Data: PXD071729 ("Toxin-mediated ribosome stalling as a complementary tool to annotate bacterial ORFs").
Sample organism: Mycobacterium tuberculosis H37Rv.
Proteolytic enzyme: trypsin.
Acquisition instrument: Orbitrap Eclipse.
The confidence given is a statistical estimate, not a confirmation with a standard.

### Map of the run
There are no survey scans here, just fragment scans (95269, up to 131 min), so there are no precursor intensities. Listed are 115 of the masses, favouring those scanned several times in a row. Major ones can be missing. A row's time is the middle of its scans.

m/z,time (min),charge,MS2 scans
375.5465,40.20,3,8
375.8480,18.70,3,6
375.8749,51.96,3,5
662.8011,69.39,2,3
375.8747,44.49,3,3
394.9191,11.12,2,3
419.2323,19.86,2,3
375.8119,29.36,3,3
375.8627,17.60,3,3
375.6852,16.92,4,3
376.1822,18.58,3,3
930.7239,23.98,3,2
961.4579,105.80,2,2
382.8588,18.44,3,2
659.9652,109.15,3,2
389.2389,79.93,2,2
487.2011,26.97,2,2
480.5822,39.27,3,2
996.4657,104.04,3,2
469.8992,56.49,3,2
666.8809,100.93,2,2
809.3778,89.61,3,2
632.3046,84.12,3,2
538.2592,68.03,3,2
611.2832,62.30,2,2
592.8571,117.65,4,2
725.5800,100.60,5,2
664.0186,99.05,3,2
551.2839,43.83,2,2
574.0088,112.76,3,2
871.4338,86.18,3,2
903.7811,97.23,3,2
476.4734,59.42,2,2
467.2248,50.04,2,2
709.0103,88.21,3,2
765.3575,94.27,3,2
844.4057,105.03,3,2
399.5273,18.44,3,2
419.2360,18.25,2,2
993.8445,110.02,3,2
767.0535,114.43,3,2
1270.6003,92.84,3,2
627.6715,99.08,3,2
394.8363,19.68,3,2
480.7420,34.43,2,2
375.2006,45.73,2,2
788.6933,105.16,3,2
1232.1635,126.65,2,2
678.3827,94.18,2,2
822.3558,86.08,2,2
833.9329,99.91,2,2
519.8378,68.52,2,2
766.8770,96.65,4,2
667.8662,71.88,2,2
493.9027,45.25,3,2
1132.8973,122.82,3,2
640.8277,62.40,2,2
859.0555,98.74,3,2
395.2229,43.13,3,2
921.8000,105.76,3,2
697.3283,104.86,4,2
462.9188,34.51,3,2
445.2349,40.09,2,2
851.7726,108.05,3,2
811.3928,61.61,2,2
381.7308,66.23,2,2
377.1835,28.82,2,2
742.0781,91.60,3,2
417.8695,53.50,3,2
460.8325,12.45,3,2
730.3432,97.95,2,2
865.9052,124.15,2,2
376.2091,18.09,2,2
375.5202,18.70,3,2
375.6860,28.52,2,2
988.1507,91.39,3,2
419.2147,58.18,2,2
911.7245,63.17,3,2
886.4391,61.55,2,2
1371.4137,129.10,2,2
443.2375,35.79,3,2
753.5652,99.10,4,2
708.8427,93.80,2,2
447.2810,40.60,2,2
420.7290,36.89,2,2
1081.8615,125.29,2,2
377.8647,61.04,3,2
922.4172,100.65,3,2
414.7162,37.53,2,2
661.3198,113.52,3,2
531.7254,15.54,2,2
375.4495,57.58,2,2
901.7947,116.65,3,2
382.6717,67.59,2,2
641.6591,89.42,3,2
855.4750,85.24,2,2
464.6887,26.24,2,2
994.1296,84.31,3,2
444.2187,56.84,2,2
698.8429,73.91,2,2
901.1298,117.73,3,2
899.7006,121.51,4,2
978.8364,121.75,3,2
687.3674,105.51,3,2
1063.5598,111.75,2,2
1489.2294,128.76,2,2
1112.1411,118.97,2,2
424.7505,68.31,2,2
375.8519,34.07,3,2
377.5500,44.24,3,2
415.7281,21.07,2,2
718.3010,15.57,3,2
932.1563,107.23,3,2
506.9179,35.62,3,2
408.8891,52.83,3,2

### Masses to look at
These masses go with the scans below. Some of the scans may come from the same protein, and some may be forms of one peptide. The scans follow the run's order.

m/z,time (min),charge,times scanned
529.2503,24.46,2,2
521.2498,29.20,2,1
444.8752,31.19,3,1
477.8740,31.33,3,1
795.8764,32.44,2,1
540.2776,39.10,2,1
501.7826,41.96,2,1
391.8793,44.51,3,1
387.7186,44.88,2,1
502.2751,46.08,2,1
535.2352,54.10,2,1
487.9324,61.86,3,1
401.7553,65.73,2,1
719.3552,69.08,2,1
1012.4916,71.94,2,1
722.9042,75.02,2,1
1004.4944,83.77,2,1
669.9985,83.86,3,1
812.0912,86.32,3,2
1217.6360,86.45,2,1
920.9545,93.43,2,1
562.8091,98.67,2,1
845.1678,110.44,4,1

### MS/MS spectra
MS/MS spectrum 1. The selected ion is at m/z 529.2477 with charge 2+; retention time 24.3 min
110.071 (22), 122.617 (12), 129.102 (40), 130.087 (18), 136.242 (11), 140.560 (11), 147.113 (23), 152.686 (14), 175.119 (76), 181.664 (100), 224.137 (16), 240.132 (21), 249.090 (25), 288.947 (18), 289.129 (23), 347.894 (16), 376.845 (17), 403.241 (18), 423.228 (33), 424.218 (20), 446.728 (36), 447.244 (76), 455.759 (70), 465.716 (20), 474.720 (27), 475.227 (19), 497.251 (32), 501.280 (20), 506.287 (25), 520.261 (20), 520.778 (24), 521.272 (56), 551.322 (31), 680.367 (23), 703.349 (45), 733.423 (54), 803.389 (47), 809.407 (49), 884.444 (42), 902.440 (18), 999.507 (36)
Peak assignments:
147.113	y1
423.228	y3
551.322	y4
680.367	y5
809.407	y6
249.090	b2
129.102	y1-H2O
130.087	y1-NH3
446.728	y7-H2O(2+)
497.251	precursor-CH4SO(2+)
Possible peptides:
1. M(+15.99)TEEKFEK (prob. 99%)
Source protein: 3-oxoacyl-[acyl-carrier-protein] reductase MabA (mabA, P9WGT3)

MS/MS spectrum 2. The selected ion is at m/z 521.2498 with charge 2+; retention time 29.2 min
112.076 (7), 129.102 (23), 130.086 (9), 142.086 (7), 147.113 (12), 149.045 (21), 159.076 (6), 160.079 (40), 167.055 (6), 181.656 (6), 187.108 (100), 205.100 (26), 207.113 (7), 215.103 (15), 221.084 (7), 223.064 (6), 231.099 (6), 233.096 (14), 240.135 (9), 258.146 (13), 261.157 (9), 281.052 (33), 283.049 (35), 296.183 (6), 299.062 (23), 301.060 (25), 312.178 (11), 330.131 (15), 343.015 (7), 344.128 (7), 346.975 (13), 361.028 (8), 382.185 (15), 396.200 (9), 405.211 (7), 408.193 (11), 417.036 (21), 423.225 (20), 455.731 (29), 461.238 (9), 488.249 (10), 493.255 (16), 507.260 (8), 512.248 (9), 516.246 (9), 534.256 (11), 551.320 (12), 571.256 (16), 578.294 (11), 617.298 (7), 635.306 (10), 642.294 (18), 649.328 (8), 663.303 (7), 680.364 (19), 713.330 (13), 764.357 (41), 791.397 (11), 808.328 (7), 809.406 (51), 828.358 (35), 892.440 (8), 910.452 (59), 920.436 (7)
Relative to scan 1, this peptide measures about 16.00 Da lighter. Shared peaks include that scan's y1, y3, y4, y5 and y6. Shifted by that mass: scan 1's b2 to 233.096.
Peak assignments:
147.113	y1
423.225	y3
551.320	y4
680.364	y5
809.406	y6
405.211	y6(2+)
910.452	y7
455.731	y7(2+)
233.096	b2
129.102	y1-H2O
130.086	y1-NH3
258.146	y2-H2O
791.397	y6-H2O
396.200	y6-H2O(2+)
892.440	y7-H2O
344.128	b3-H2O
205.100	a2
512.248	precursor-H2O(2+)
534.256	EEKF internal
Possible peptides:
1. MTEEKFEK (prob. 99%)
Source protein: 3-oxoacyl-[acyl-carrier-protein] reductase MabA (mabA, P9WGT3)
Probably co-isolated: DVDAAYM(+15.99)NK (2+, m/z 521.73): b2 215.103, y2 261.157, b3 330.131, y3 408.193, y4 571.256, y5 642.294, y6 713.330, y7 828.358

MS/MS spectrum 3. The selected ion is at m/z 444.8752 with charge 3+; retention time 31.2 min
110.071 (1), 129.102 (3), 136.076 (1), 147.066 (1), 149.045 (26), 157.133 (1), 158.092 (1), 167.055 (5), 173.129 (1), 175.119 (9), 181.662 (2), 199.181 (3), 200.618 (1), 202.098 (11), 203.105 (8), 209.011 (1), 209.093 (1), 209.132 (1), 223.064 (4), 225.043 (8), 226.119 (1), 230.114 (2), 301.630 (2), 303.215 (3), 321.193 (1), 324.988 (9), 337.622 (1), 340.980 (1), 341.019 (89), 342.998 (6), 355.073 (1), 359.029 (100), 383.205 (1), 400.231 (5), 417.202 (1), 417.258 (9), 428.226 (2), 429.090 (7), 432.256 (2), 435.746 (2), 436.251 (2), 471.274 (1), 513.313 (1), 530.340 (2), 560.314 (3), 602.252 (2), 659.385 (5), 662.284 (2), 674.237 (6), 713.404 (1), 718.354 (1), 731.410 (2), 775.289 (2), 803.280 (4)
Peak assignments:
175.119	y1
303.215	y2
417.258	y3
209.132	y3(2+)
530.340	y4
659.385	y5
674.237	b5
337.622	b5(2+)
803.280	b6
158.092	y1-NH3
400.231	y3-NH3
200.618	y3-NH3(2+)
513.313	y4-NH3
321.193	y5-H2O(2+)
226.119	b2-NH3
775.289	a6
136.076	immonium Y
Possible peptides:
1. NKYEDEINKR with an aluminium ion in place of three protons (+23.958 Da) (unlocalised) (prob. 40%)
Source protein: Keratin, type II cytoskeletal 1 (KRT1, P04264, Homo sapiens) (or a close relative), a common contaminant, if the peptide is right

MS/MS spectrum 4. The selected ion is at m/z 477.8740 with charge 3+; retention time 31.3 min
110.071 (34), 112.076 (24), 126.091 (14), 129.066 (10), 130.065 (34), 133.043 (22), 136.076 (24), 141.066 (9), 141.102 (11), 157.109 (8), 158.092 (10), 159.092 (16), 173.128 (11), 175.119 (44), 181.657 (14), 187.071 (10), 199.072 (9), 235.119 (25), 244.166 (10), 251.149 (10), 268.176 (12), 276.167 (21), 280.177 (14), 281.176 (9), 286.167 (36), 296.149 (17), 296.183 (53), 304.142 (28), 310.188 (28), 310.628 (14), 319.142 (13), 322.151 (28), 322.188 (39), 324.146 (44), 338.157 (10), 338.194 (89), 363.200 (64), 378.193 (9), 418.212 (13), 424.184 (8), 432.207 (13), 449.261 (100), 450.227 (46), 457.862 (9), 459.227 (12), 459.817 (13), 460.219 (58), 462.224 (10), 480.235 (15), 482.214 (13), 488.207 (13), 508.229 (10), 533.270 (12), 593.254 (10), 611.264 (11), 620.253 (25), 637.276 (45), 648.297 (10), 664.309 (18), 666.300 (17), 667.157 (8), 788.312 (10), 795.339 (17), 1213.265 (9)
Peak assignments:
175.119	y1
276.167	y2
363.200	y3
637.276	y5
319.142	y5(2+)
322.151	b3
508.229	b4
666.300	b6
795.339	b7
157.109	y1-H2O
158.092	y1-NH3
459.227	y4-H2O
460.219	y4-NH3
620.253	y5-NH3
310.628	y5-NH3(2+)
304.142	b3-H2O
648.297	b6-H2O
480.235	a4
482.214	HWTG internal
110.071	immonium H
133.043	immonium C(cam)
159.092	immonium W
Possible peptides:
1. SPHWTGEC(+57.02)NSTR (prob. 99%)
Source protein: Conserved protein (Rv2257c, O53531)

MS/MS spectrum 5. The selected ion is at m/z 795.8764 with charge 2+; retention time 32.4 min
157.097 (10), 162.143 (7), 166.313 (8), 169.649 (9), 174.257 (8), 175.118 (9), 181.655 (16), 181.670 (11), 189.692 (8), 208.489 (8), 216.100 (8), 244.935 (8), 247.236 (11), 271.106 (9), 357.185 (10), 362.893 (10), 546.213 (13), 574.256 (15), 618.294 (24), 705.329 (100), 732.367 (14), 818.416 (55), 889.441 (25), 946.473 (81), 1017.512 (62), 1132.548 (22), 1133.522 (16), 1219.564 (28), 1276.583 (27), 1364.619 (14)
Peak assignments:
175.118	y1
618.294	y6
705.329	y7
818.416	y8
889.441	y9
946.473	y10
1017.512	y11
1132.548	y12
1219.564	y13
1276.583	y14
157.097	b2
574.256	b7
216.100	GAS internal
Possible peptides:
1. VGASGSDAGAISGSGNQR (prob. 99%)
Source protein: Putative amidase AmiA2 (amiA2, P9WQ99)

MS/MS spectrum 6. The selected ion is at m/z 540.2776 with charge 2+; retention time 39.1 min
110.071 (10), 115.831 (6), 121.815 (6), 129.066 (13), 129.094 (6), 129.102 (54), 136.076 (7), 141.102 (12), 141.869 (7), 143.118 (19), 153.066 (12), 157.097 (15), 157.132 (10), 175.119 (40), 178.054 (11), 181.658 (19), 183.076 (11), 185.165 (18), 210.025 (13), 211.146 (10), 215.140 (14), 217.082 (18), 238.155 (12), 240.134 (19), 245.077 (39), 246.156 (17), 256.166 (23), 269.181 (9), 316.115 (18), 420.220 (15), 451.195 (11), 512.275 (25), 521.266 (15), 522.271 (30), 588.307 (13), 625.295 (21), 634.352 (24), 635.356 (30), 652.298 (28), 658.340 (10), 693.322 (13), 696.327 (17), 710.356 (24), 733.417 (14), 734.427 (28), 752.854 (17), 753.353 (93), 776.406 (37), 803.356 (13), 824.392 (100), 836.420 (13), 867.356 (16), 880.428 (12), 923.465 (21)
Peak assignments:
175.119	y1
246.156	y2
625.295	y5
696.327	y6
753.353	y7
824.392	y8
923.465	y9
157.097	b2
256.166	b3
238.155	b3-H2O
129.102	a2
136.076	immonium Y
Possible peptides:
1. GVVAGASYEAR (prob. 99%)
Source protein: DNA polymerase IV 1 (dinB1, P9WNT3)

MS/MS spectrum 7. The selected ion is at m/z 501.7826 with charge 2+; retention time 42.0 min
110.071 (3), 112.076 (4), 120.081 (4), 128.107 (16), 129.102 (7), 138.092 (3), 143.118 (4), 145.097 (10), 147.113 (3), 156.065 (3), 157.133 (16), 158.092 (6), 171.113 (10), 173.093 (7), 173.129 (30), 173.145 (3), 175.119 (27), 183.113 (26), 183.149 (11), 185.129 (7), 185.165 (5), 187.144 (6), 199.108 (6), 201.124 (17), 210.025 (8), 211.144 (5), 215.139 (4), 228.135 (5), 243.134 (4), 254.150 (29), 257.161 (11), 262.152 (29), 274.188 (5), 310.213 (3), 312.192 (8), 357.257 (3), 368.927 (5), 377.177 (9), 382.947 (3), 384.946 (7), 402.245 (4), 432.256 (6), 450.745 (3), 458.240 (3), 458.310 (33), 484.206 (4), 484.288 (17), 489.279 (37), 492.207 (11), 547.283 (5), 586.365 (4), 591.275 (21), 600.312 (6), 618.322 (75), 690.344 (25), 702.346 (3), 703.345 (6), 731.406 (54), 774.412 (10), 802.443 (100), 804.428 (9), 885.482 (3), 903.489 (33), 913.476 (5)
Peak assignments:
175.119	y1
274.188	y2
402.245	y3
489.279	y4
618.322	y5
731.406	y6
802.443	y7
903.489	y8
201.124	b2
158.092	y1-NH3
257.161	y2-NH3
600.312	y5-H2O
885.482	y8-H2O
183.113	b2-H2O
254.150	b3-H2O
173.129	a2
145.097	TA-CO internal
157.133	AL-CO internal
173.093	TA internal
185.129	AL internal
215.139	LE-CO internal
228.135	QV internal
243.134	LE internal
Possible peptides:
1. VTALESQVR (prob. 99%)
Source protein: Conserved protein (Rv2548A, I6XEK2)

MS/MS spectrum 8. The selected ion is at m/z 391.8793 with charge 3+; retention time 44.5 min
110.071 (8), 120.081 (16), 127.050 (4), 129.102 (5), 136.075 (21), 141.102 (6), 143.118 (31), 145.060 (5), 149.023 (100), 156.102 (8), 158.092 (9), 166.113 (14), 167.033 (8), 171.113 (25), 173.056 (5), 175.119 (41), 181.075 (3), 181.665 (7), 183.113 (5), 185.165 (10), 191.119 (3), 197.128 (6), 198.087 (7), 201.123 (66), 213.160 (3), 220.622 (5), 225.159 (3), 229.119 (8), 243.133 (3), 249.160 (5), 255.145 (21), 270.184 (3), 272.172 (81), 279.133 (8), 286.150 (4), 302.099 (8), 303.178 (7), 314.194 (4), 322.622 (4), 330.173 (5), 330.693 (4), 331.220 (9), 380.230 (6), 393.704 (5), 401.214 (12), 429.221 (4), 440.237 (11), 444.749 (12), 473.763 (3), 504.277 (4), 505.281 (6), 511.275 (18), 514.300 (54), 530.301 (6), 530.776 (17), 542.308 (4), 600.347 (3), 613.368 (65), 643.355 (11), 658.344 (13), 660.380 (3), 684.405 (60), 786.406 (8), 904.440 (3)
Peak assignments:
175.119	y1
331.220	y2
166.113	y2(2+)
660.380	y5
330.693	y5(2+)
380.230	y6(2+)
444.749	y7(2+)
530.776	y9(2+)
171.113	b2
158.092	y1-NH3
314.194	y2-NH3
429.221	y3-NH3
542.308	y4-NH3
643.355	y5-NH3
143.118	a2
302.099	GDE internal
Possible peptides:
1. LGDEVTLDRR (prob. 99%)
Source protein: Putative amidase AmiA2 (amiA2, P9WQ99)
Probably co-isolated: DIASGAFAHQR (3+, m/z 391.53): b2 229.119, y2 303.178, y3 440.237, y4 511.275, y5 658.344, y7 786.406

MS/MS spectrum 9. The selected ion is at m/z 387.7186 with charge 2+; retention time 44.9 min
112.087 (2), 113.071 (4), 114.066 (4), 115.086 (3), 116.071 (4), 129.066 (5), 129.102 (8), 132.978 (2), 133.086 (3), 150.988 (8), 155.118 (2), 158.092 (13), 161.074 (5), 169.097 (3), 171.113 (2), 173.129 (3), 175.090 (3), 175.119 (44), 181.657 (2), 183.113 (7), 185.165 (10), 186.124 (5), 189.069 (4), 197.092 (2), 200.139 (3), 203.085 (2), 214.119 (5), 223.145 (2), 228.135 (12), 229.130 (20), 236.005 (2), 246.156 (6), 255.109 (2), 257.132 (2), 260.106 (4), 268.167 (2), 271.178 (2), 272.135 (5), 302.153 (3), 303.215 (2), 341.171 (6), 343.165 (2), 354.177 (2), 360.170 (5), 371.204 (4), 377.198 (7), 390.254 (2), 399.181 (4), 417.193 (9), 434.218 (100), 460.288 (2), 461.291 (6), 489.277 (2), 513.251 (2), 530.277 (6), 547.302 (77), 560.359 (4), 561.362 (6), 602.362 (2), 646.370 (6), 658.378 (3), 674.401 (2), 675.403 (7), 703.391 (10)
Peak assignments:
175.119	y1
246.156	y2
377.198	y3
434.218	y4
547.302	y5
646.370	y6
703.391	y7
129.066	b2
228.135	b3
158.092	y1-NH3
229.130	y2-NH3
360.170	y3-NH3
417.193	y4-NH3
530.277	y5-NH3
200.139	a3
161.074	GM-CO internal
171.113	IG internal
175.090	MA-CO internal
189.069	GM internal
203.085	MA internal
260.106	GMA internal
302.153	IGM internal
112.087	immonium R-NH3
Possible peptides:
1. AGVIGMAR (prob. 99%)
Source protein: 3-oxoacyl-[acyl-carrier-protein] reductase MabA (mabA, P9WGT3)

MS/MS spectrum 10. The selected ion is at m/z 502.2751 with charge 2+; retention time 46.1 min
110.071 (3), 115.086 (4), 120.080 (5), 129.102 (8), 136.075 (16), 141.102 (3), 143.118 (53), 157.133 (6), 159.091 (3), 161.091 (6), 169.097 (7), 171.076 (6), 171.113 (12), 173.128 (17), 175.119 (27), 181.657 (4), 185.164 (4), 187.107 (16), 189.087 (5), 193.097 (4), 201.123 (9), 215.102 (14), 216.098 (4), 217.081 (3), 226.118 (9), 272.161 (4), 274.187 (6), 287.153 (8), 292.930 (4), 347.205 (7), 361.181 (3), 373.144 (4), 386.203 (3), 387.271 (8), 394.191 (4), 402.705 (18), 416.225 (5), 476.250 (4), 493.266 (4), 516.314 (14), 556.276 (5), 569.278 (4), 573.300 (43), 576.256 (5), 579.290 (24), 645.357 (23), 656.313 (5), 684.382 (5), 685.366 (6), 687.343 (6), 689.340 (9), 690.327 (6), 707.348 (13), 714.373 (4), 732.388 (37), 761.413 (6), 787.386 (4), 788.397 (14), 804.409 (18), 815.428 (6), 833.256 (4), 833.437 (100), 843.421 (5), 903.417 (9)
Peak assignments:
175.119	y1
274.187	y2
387.271	y3
516.314	y4
645.357	y5
732.388	y6
833.437	y7
171.113	b2
272.161	b3
714.373	y6-H2O
815.428	y7-H2O
143.118	a2
493.266	precursor-H2O(2+)
161.091	TS-CO internal
171.076	TS-H2O internal
189.087	TS internal
217.081	SE internal
Possible peptides:
1. AVTSEELVR (prob. 99%)
Source protein: Putative amidase AmiA2 (amiA2, P9WQ99)
Probably co-isolated: LSPQFAGER (2+, m/z 502.76): b2 201.123, y3 361.181, b5 573.300, y5 579.290, y6 707.348

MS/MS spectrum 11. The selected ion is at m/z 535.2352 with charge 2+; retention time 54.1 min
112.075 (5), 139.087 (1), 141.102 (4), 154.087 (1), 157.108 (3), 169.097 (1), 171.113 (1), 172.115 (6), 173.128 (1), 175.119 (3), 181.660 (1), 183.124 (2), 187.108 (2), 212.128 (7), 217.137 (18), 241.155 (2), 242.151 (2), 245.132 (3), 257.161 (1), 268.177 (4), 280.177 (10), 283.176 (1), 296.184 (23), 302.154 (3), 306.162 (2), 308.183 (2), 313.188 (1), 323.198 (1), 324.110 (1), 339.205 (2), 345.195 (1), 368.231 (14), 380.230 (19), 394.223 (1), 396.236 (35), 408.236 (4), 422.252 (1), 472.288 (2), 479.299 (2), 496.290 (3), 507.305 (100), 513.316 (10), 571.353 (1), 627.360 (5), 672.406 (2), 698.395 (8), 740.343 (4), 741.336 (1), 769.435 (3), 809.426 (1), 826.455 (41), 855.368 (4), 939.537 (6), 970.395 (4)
Peak assignments:
175.119	y1
306.162	y2
740.343	y6
855.368	y7
970.395	y8
157.108	y1-H2O
187.108	a2
Possible peptides:
1. VDDGFTEMR (prob. 90%)
Source protein: Conserved protein (Rv2548A, I6XEK2)
Probably co-isolated: MLGAANPQLR (2+, m/z 535.79): b2 245.132, b3 302.154, y4 513.316, y5 627.360, y6 698.395, y7 769.435, y8 826.455, y9 939.537

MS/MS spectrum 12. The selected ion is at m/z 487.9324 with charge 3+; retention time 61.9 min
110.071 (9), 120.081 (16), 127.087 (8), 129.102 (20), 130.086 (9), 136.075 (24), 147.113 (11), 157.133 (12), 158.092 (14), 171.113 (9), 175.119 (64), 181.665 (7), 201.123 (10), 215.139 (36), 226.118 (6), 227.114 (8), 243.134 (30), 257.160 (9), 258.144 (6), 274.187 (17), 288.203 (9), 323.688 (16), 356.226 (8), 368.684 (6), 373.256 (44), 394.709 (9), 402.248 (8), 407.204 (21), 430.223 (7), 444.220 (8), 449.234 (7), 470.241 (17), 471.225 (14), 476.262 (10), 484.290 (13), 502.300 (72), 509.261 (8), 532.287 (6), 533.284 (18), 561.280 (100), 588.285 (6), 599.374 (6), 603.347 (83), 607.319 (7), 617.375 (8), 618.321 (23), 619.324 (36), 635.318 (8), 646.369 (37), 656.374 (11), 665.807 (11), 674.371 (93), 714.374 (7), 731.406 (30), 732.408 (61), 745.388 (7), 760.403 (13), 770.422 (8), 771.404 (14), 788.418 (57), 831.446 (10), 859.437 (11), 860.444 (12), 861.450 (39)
Peak assignments:
175.119	y1
274.187	y2
373.256	y3
502.300	y4
603.347	y5
407.204	b3
561.280	b5
674.371	b6
788.418	b7
394.709	b7(2+)
859.437	b8
430.223	b8(2+)
158.092	y1-NH3
257.160	y2-NH3
356.226	y3-NH3
484.290	y4-H2O
656.374	y6-H2O
770.422	y7-H2O
771.404	y7-NH3
227.114	b2-NH3
533.284	a5
646.369	a6
831.446	a8
171.113	GL internal
136.075	immonium Y
Possible peptides:
1. SRYPGLNATEVVR (prob. 99%)
Source protein: Mycosin-3 (mycP3, O53695)
Probably co-isolated: IEISELNR (2+, m/z 487.27): b2 243.134, y3 402.248, y5 618.321, y6 731.406, y7 860.444

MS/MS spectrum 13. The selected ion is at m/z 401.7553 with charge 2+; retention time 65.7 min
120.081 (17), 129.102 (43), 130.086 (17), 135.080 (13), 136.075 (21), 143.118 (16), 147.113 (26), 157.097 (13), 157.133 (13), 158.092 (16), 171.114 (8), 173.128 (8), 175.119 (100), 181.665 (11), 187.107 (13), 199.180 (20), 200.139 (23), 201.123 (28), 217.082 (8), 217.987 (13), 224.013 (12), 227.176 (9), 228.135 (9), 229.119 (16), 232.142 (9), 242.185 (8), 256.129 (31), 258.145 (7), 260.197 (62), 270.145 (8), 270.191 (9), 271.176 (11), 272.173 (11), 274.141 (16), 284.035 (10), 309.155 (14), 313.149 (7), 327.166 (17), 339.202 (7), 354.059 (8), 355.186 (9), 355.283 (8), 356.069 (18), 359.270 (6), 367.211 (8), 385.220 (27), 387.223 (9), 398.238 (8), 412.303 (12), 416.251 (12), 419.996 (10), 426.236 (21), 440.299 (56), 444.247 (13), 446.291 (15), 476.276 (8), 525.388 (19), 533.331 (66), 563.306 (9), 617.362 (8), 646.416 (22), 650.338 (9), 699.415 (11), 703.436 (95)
Peak assignments:
147.113	y1
260.197	y2
359.270	y3
533.331	y5
646.416	y6
703.436	y7
157.097	b2
444.247	b5
130.086	y1-NH3
339.202	b4-H2O
426.236	b5-H2O
129.102	a2
242.185	a3
416.251	a5
256.129	SSV-H2O internal
258.145	GIS internal
274.141	SSV internal
387.223	ISSV internal
Possible peptides:
1. VGISSVLK (prob. 99%)
Source protein: Conserved protein (atsH, P72062)

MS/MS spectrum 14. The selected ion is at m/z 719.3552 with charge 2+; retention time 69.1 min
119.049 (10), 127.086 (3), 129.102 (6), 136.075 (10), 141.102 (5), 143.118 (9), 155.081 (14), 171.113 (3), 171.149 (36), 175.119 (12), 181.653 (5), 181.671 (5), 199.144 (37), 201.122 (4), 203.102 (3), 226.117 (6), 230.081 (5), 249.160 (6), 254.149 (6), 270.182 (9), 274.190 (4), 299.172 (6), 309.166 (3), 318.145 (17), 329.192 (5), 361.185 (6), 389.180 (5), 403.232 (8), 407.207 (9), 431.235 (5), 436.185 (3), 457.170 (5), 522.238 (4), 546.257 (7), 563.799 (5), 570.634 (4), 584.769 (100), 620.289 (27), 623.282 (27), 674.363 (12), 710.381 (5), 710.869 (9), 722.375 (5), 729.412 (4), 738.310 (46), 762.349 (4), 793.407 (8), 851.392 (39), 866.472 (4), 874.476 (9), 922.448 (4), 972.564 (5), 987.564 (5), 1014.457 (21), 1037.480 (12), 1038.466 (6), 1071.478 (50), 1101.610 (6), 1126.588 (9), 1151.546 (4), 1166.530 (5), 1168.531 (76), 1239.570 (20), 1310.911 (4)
Peak assignments:
175.119	y1
407.207	y3
522.238	y4
623.282	y5
738.310	y6
851.392	y7
1014.457	y8
1071.478	y9
1168.531	y10
584.769	y10(2+)
1239.570	y11
620.289	y11(2+)
199.144	b2
270.182	b3
171.149	a2
127.086	PG-CO internal
143.118	VA-CO internal
155.081	PG internal
171.113	VA internal
226.117	APG internal
318.145	PGY internal
389.180	APGY internal
546.257	PGYID internal
136.075	immonium Y
Possible peptides:
1. VVAPGYIDTDMTR (prob. 99%)
Source protein: 3-oxoacyl-[acyl-carrier-protein] reductase MabA (mabA, P9WGT3)

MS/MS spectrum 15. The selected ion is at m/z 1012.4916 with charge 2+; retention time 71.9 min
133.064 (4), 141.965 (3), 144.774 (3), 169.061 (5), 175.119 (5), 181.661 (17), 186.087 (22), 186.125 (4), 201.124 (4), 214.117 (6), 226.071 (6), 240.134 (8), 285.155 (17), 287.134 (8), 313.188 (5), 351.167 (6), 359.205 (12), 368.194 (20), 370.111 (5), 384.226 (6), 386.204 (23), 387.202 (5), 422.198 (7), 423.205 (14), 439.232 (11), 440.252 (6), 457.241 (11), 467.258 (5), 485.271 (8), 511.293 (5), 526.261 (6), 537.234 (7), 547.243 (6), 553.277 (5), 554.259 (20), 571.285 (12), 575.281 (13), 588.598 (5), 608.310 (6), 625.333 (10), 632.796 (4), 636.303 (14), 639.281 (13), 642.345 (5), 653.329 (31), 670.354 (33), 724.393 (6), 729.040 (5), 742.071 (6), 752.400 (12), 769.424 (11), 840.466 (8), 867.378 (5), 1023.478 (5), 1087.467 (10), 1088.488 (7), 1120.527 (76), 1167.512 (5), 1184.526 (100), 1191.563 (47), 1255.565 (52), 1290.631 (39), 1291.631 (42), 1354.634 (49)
Peak assignments:
175.119	y1
423.205	y3
639.281	y5
1087.467	y9
1184.526	y10
1255.565	y11
1354.634	y12
186.087	b2
285.155	b3
386.204	b4
457.241	b5
571.285	b6
670.354	b7
769.424	b8
840.466	b9
359.205	y3-CH4SO
575.281	y5-CH4SO
1023.478	y9-CH4SO
1120.527	y10-CH4SO
1167.512	y10-NH3
1191.563	y11-CH4SO
1290.631	y12-CH4SO
169.061	b2-NH3
368.194	b4-H2O
439.232	b5-H2O
553.277	b6-H2O
554.259	b6-NH3
653.329	b7-NH3
752.400	b8-NH3
186.125	NV-CO internal
201.124	VT internal
214.117	NV internal
287.134	TAN internal
313.188	NVV internal
384.226	ANVV internal
1291.631	y12-CH4SO M+1
Possible peptides:
1. ANVTANVVAPGYIDTDM(+15.99)TR (prob. 99%)
Source protein: 3-oxoacyl-[acyl-carrier-protein] reductase MabA (mabA, P9WGT3)

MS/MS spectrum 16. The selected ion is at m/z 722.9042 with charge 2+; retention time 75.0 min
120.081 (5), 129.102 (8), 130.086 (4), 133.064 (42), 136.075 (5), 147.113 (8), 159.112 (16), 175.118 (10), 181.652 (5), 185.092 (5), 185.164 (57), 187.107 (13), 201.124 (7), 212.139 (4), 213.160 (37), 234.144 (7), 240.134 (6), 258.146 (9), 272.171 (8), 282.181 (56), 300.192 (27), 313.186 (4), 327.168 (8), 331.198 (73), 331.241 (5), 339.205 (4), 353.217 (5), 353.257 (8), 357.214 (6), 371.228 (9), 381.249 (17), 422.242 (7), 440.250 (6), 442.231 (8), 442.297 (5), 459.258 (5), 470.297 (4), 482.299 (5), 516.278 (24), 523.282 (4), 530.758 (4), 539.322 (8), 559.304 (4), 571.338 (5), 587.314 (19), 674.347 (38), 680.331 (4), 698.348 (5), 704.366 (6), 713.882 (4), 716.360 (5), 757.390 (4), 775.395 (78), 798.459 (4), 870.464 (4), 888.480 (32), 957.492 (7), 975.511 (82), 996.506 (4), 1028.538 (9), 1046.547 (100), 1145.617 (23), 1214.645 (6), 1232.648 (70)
Peak assignments:
147.113	y1
234.144	y2
331.198	y3
459.258	y4
516.278	y5
587.314	y6
674.347	y7
775.395	y8
888.480	y9
975.511	y10
1046.547	y11
1145.617	y12
1232.648	y13
213.160	b2
300.192	b3
470.297	b5
129.102	y1-H2O
130.086	y1-NH3
313.186	y3-H2O
442.231	y4-NH3
757.390	y8-H2O
870.464	y9-H2O
957.492	y10-H2O
1028.538	y11-H2O
1214.645	y13-H2O
282.181	b3-H2O
381.249	b4-H2O
539.322	b6-H2O
185.164	a2
159.112	SV-CO internal
185.092	PS internal
187.107	SV internal
201.124	LS internal
240.134	SVA-H2O internal
258.146	SVA internal
371.228	LSVA internal
Possible peptides:
1. VLSVASLTSAGQPSK (prob. 99%)
Source protein: Mycosin-3 (mycP3, O53695)

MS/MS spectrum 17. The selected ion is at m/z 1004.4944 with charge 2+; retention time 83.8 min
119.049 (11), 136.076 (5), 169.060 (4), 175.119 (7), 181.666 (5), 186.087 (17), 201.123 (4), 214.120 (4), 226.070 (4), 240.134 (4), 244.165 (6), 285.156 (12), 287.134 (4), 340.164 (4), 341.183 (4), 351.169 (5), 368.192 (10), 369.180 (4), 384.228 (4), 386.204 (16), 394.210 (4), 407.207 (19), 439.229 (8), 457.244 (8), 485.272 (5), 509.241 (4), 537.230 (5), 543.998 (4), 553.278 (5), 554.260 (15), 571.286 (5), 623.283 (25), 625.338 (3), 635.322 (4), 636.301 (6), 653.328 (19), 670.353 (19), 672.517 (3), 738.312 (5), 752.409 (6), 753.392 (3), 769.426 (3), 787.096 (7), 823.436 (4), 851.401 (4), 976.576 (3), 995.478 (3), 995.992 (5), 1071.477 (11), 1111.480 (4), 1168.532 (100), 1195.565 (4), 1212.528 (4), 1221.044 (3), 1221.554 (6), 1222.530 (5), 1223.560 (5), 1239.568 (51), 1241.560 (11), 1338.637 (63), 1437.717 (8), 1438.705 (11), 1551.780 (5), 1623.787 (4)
Relative to scan 15, the neutral mass is about 15.99 Da lighter. Recurring here: scan 15's b2, b3, b4, b5, b6, b7, b8 and y1. Shifted by that mass: that scan's y3 to 407.207, y5 to 623.283, y9 to 1071.477, y10 to 1168.532, y11 to 1239.568.
Peak assignments:
175.119	y1
407.207	y3
623.283	y5
738.312	y6
851.401	y7
1071.477	y9
1168.532	y10
1239.568	y11
1338.637	y12
1437.717	y13
186.087	b2
285.156	b3
386.204	b4
457.244	b5
571.286	b6
670.353	b7
769.426	b8
1221.554	y11-H2O
169.060	b2-NH3
368.192	b4-H2O
369.180	b4-NH3
439.229	b5-H2O
553.278	b6-H2O
554.260	b6-NH3
653.328	b7-NH3
823.436	b9-NH3
201.123	VT internal
214.120	NV internal
287.134	TAN internal
136.076	immonium Y
Possible peptides:
1. ANVTANVVAPGYIDTDMTR (prob. 99%)
Source protein: 3-oxoacyl-[acyl-carrier-protein] reductase MabA (mabA, P9WGT3)

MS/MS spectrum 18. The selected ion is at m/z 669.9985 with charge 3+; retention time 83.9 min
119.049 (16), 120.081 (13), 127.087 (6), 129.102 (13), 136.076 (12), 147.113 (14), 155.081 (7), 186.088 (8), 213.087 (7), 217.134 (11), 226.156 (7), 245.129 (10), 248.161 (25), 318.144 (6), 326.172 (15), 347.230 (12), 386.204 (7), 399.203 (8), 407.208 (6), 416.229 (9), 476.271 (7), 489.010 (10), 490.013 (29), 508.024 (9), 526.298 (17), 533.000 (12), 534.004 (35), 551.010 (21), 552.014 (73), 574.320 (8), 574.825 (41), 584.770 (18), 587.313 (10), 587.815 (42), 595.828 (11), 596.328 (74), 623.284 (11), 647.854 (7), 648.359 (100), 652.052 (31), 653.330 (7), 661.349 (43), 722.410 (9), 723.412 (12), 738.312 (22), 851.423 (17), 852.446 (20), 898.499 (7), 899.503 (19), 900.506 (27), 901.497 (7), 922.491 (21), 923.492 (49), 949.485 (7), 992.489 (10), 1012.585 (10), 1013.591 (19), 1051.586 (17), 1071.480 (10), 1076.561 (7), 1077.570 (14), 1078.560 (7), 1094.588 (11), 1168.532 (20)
The same neutral mass as scan 17, in a different charge state and at about the same time. Shared peaks include that scan's b2, b4, y3, y5, y6, y9 and y10.
Peak assignments:
407.208	y3
623.284	y5
738.312	y6
1071.480	y9
1168.532	y10
584.770	y10(2+)
186.088	b2
386.204	b4
653.330	b7-NH3
136.076	immonium Y
Possible peptides:
1. ANVTANVVAPGYIDTDMTR (prob. 90%)
Source protein: 3-oxoacyl-[acyl-carrier-protein] reductase MabA (mabA, P9WGT3)

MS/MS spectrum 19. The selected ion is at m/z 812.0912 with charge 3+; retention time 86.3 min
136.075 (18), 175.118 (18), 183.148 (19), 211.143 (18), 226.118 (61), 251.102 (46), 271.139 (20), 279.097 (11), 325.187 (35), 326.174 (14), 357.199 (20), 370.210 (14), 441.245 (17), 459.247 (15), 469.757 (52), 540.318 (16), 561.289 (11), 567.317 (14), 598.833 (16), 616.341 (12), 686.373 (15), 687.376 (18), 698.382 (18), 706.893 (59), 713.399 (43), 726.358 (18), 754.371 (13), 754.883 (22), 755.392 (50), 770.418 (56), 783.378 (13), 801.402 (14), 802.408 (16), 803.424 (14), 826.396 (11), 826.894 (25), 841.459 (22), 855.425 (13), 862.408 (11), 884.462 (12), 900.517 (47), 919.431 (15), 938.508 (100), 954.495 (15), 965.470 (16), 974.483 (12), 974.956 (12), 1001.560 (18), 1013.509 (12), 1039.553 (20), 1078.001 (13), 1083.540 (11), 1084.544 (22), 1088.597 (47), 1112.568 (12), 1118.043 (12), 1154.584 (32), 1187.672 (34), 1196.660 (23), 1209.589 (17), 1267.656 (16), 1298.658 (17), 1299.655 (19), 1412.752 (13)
Peak assignments:
175.118	y1
616.341	y6
713.399	y7
357.199	y7(2+)
770.418	y8
841.459	y9
938.508	y10
469.757	y10(2+)
1039.553	y11
1154.584	y12
1267.656	y13
271.139	b3
370.210	b4
441.245	b5
540.318	b6
855.425	b9
954.495	b10
226.118	PAG internal
Possible peptides:
1. AAQVAVEEGVVNLDTPAGPPGSTVR (prob. 99%)
Source protein: Conserved protein (Rv2257c, O53531)

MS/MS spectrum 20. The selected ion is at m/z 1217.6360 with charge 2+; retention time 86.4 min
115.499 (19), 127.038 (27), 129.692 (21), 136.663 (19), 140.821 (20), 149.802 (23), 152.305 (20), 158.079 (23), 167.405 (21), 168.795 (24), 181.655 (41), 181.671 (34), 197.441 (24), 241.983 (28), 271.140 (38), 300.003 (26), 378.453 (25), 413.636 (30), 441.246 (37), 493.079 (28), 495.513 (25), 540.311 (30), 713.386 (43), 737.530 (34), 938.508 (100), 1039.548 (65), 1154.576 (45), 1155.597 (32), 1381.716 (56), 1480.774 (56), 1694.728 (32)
The same neutral mass as scan 19, at another charge and at about the same time. The peaks in common include scan 19's b3, b5, b6, y7, y10, y11 and y12.
Peak assignments:
713.386	y7
938.508	y10
1039.548	y11
1154.576	y12
1381.716	y14
1480.774	y15
271.140	b3
441.246	b5
540.311	b6
Possible peptides:
1. AAQVAVEEGVVNLDTPAGPPGSTVR (prob. 90%)
Source protein: Conserved protein (Rv2257c, O53531)

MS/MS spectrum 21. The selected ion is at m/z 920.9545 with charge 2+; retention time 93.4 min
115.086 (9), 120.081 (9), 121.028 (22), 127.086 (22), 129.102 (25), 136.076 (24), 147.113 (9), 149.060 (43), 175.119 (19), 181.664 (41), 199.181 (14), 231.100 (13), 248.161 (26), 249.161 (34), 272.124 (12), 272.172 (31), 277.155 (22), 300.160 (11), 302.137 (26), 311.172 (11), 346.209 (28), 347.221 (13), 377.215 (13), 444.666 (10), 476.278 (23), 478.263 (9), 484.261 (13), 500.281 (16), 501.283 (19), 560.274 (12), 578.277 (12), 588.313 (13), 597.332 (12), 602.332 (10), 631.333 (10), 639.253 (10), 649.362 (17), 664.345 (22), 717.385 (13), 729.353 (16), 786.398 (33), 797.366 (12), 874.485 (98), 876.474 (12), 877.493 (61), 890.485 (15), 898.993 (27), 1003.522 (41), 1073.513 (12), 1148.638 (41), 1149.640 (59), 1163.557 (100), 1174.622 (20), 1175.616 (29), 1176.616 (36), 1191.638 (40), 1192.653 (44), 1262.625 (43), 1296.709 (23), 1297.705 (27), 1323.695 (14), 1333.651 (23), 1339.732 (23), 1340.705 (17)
Peak assignments:
175.119	y1
377.215	y3
476.278	y4
664.345	y6
874.485	y8
1003.522	y9
1163.557	y10
1262.625	y11
1333.651	y12
277.155	b2
578.277	b5
560.274	b5-H2O
249.161	a2
302.137	TEA internal
136.076	immonium Y
Possible peptides:
1. YLTEAVC(+57.02)EPLGMVTTR isolated at M+1 (prob. 99%)
Source protein: Conserved protein (Rv2257c, O53531)

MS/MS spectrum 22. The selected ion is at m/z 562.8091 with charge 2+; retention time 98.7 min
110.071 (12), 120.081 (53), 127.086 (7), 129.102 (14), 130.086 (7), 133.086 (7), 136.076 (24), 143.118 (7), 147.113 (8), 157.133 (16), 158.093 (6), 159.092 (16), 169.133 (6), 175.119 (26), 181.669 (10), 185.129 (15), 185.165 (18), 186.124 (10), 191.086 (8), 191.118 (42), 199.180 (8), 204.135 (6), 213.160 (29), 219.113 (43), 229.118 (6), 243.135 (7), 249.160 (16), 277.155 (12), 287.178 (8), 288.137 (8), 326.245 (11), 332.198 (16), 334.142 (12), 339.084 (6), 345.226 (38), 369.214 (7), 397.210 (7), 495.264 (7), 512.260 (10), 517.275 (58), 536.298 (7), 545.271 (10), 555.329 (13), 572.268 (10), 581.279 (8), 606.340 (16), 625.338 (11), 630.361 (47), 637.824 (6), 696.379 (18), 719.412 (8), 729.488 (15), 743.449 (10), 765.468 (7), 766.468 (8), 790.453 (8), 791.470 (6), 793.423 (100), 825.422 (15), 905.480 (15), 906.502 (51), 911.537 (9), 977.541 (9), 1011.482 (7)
Peak assignments:
175.119	y1
345.226	y3
517.275	y5
630.361	y6
793.423	y7
397.210	y7(2+)
906.502	y8
977.541	y9
219.113	b2
332.198	b3
495.264	b4
158.093	y1-NH3
191.118	a2
157.133	AI-CO internal
185.129	AI internal
229.118	DL internal
249.160	IY-CO internal
277.155	IY internal
120.081	immonium F
136.076	immonium Y
Possible peptides:
1. FAIYLGDLGR (prob. 99%)
Source protein: Uncharacterized protein Rv2468c (Rv2468c, P9WLA7)

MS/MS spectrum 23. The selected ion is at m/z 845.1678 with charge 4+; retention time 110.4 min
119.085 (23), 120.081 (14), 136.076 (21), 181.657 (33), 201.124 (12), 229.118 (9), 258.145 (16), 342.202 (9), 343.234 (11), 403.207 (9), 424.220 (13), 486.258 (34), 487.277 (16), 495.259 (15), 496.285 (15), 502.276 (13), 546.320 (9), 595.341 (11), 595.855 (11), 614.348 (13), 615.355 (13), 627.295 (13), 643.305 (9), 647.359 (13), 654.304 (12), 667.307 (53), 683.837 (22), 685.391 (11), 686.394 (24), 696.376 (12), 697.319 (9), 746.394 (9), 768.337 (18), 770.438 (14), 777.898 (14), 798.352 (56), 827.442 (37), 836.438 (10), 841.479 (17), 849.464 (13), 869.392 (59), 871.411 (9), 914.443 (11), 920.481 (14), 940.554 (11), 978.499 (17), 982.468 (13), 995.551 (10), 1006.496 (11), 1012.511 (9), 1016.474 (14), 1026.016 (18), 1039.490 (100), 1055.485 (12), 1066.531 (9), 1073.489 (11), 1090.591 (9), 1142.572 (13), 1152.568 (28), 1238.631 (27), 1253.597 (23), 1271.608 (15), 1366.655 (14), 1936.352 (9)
Peak assignments:
403.207	y3
502.276	y4
615.355	y5
686.394	y6
849.464	y7
978.499	y8
696.376	b7
914.443	b9
1142.572	b11
136.076	immonium Y
Possible peptides:
1. TPANQAISMIDGPAPDGYPIINYEYAIVNNR (prob. 90%)
Source protein: Phosphate-binding protein PstS 1 (pstS1, P9WGU1)

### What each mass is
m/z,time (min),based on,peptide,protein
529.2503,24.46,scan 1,M(+15.99)TEEKFEK,mabA
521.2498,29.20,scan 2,MTEEKFEK,mabA
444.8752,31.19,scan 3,"NKYEDEINKR and an aluminium ion in place of three protons (+23.958 Da), position not fixed by the fragments (only a guess)","KRT1 of Homo sapiens (or a close relative), a contaminant, if the peptide is right"
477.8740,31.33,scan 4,SPHWTGEC(+57.02)NSTR,Conserved protein (O53531)
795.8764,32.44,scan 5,VGASGSDAGAISGSGNQR,amiA2
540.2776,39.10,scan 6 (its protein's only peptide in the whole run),GVVAGASYEAR,dinB1 (rests on one peptide)
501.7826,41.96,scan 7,VTALESQVR,Conserved protein (I6XEK2)
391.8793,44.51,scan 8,LGDEVTLDRR,amiA2
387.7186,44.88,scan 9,AGVIGMAR,mabA
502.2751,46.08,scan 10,AVTSEELVR,amiA2
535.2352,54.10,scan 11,VDDGFTEMR,Conserved protein (I6XEK2)
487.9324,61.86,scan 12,SRYPGLNATEVVR,mycP3
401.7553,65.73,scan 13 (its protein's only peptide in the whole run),VGISSVLK,atsH (rests on one peptide)
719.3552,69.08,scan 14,VVAPGYIDTDMTR,mabA
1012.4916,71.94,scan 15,ANVTANVVAPGYIDTDM(+15.99)TR,mabA
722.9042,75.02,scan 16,VLSVASLTSAGQPSK,mycP3
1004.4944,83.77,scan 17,ANVTANVVAPGYIDTDMTR,mabA
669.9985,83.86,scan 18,ANVTANVVAPGYIDTDMTR,mabA
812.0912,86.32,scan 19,AAQVAVEEGVVNLDTPAGPPGSTVR,Conserved protein (O53531)
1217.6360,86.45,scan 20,AAQVAVEEGVVNLDTPAGPPGSTVR,Conserved protein (O53531)
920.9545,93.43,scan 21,YLTEAVC(+57.02)EPLGMVTTR isolated at M+1,Conserved protein (O53531)
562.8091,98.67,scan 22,FAIYLGDLGR,Rv2468c
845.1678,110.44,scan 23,TPANQAISMIDGPAPDGYPIINYEYAIVNNR,pstS1

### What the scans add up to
- Scans 1, 2, 9, 14, 15, 17 and 18: 4 peptides of 3-oxoacyl-[acyl-carrier-protein] reductase MabA (mabA, P9WGT3). These scans cover residues 100-107, 158-165 and 174-192 of its 247 residues.
- Scans 4, 19, 20 and 21: 3 peptides of Conserved protein (Rv2257c, O53531). These scans cover residues 49-73, 122-137 and 211-222 of its 272 residues.
- Scans 5, 8 and 10: 3 peptides of Putative amidase AmiA2 (amiA2, P9WQ99). These scans cover residues 2-19, 34-42 and 339-348 of its 484 residues.
- Scans 7 and 11: 2 peptides of Conserved protein (Rv2548A, I6XEK2). These scans cover residues 10-18 and 91-99 of its 124 residues.
- Scans 12 and 16: 2 peptides of Mycosin-3 (mycP3, O53695). These scans cover residues 282-296 and 357-369 of its 461 residues.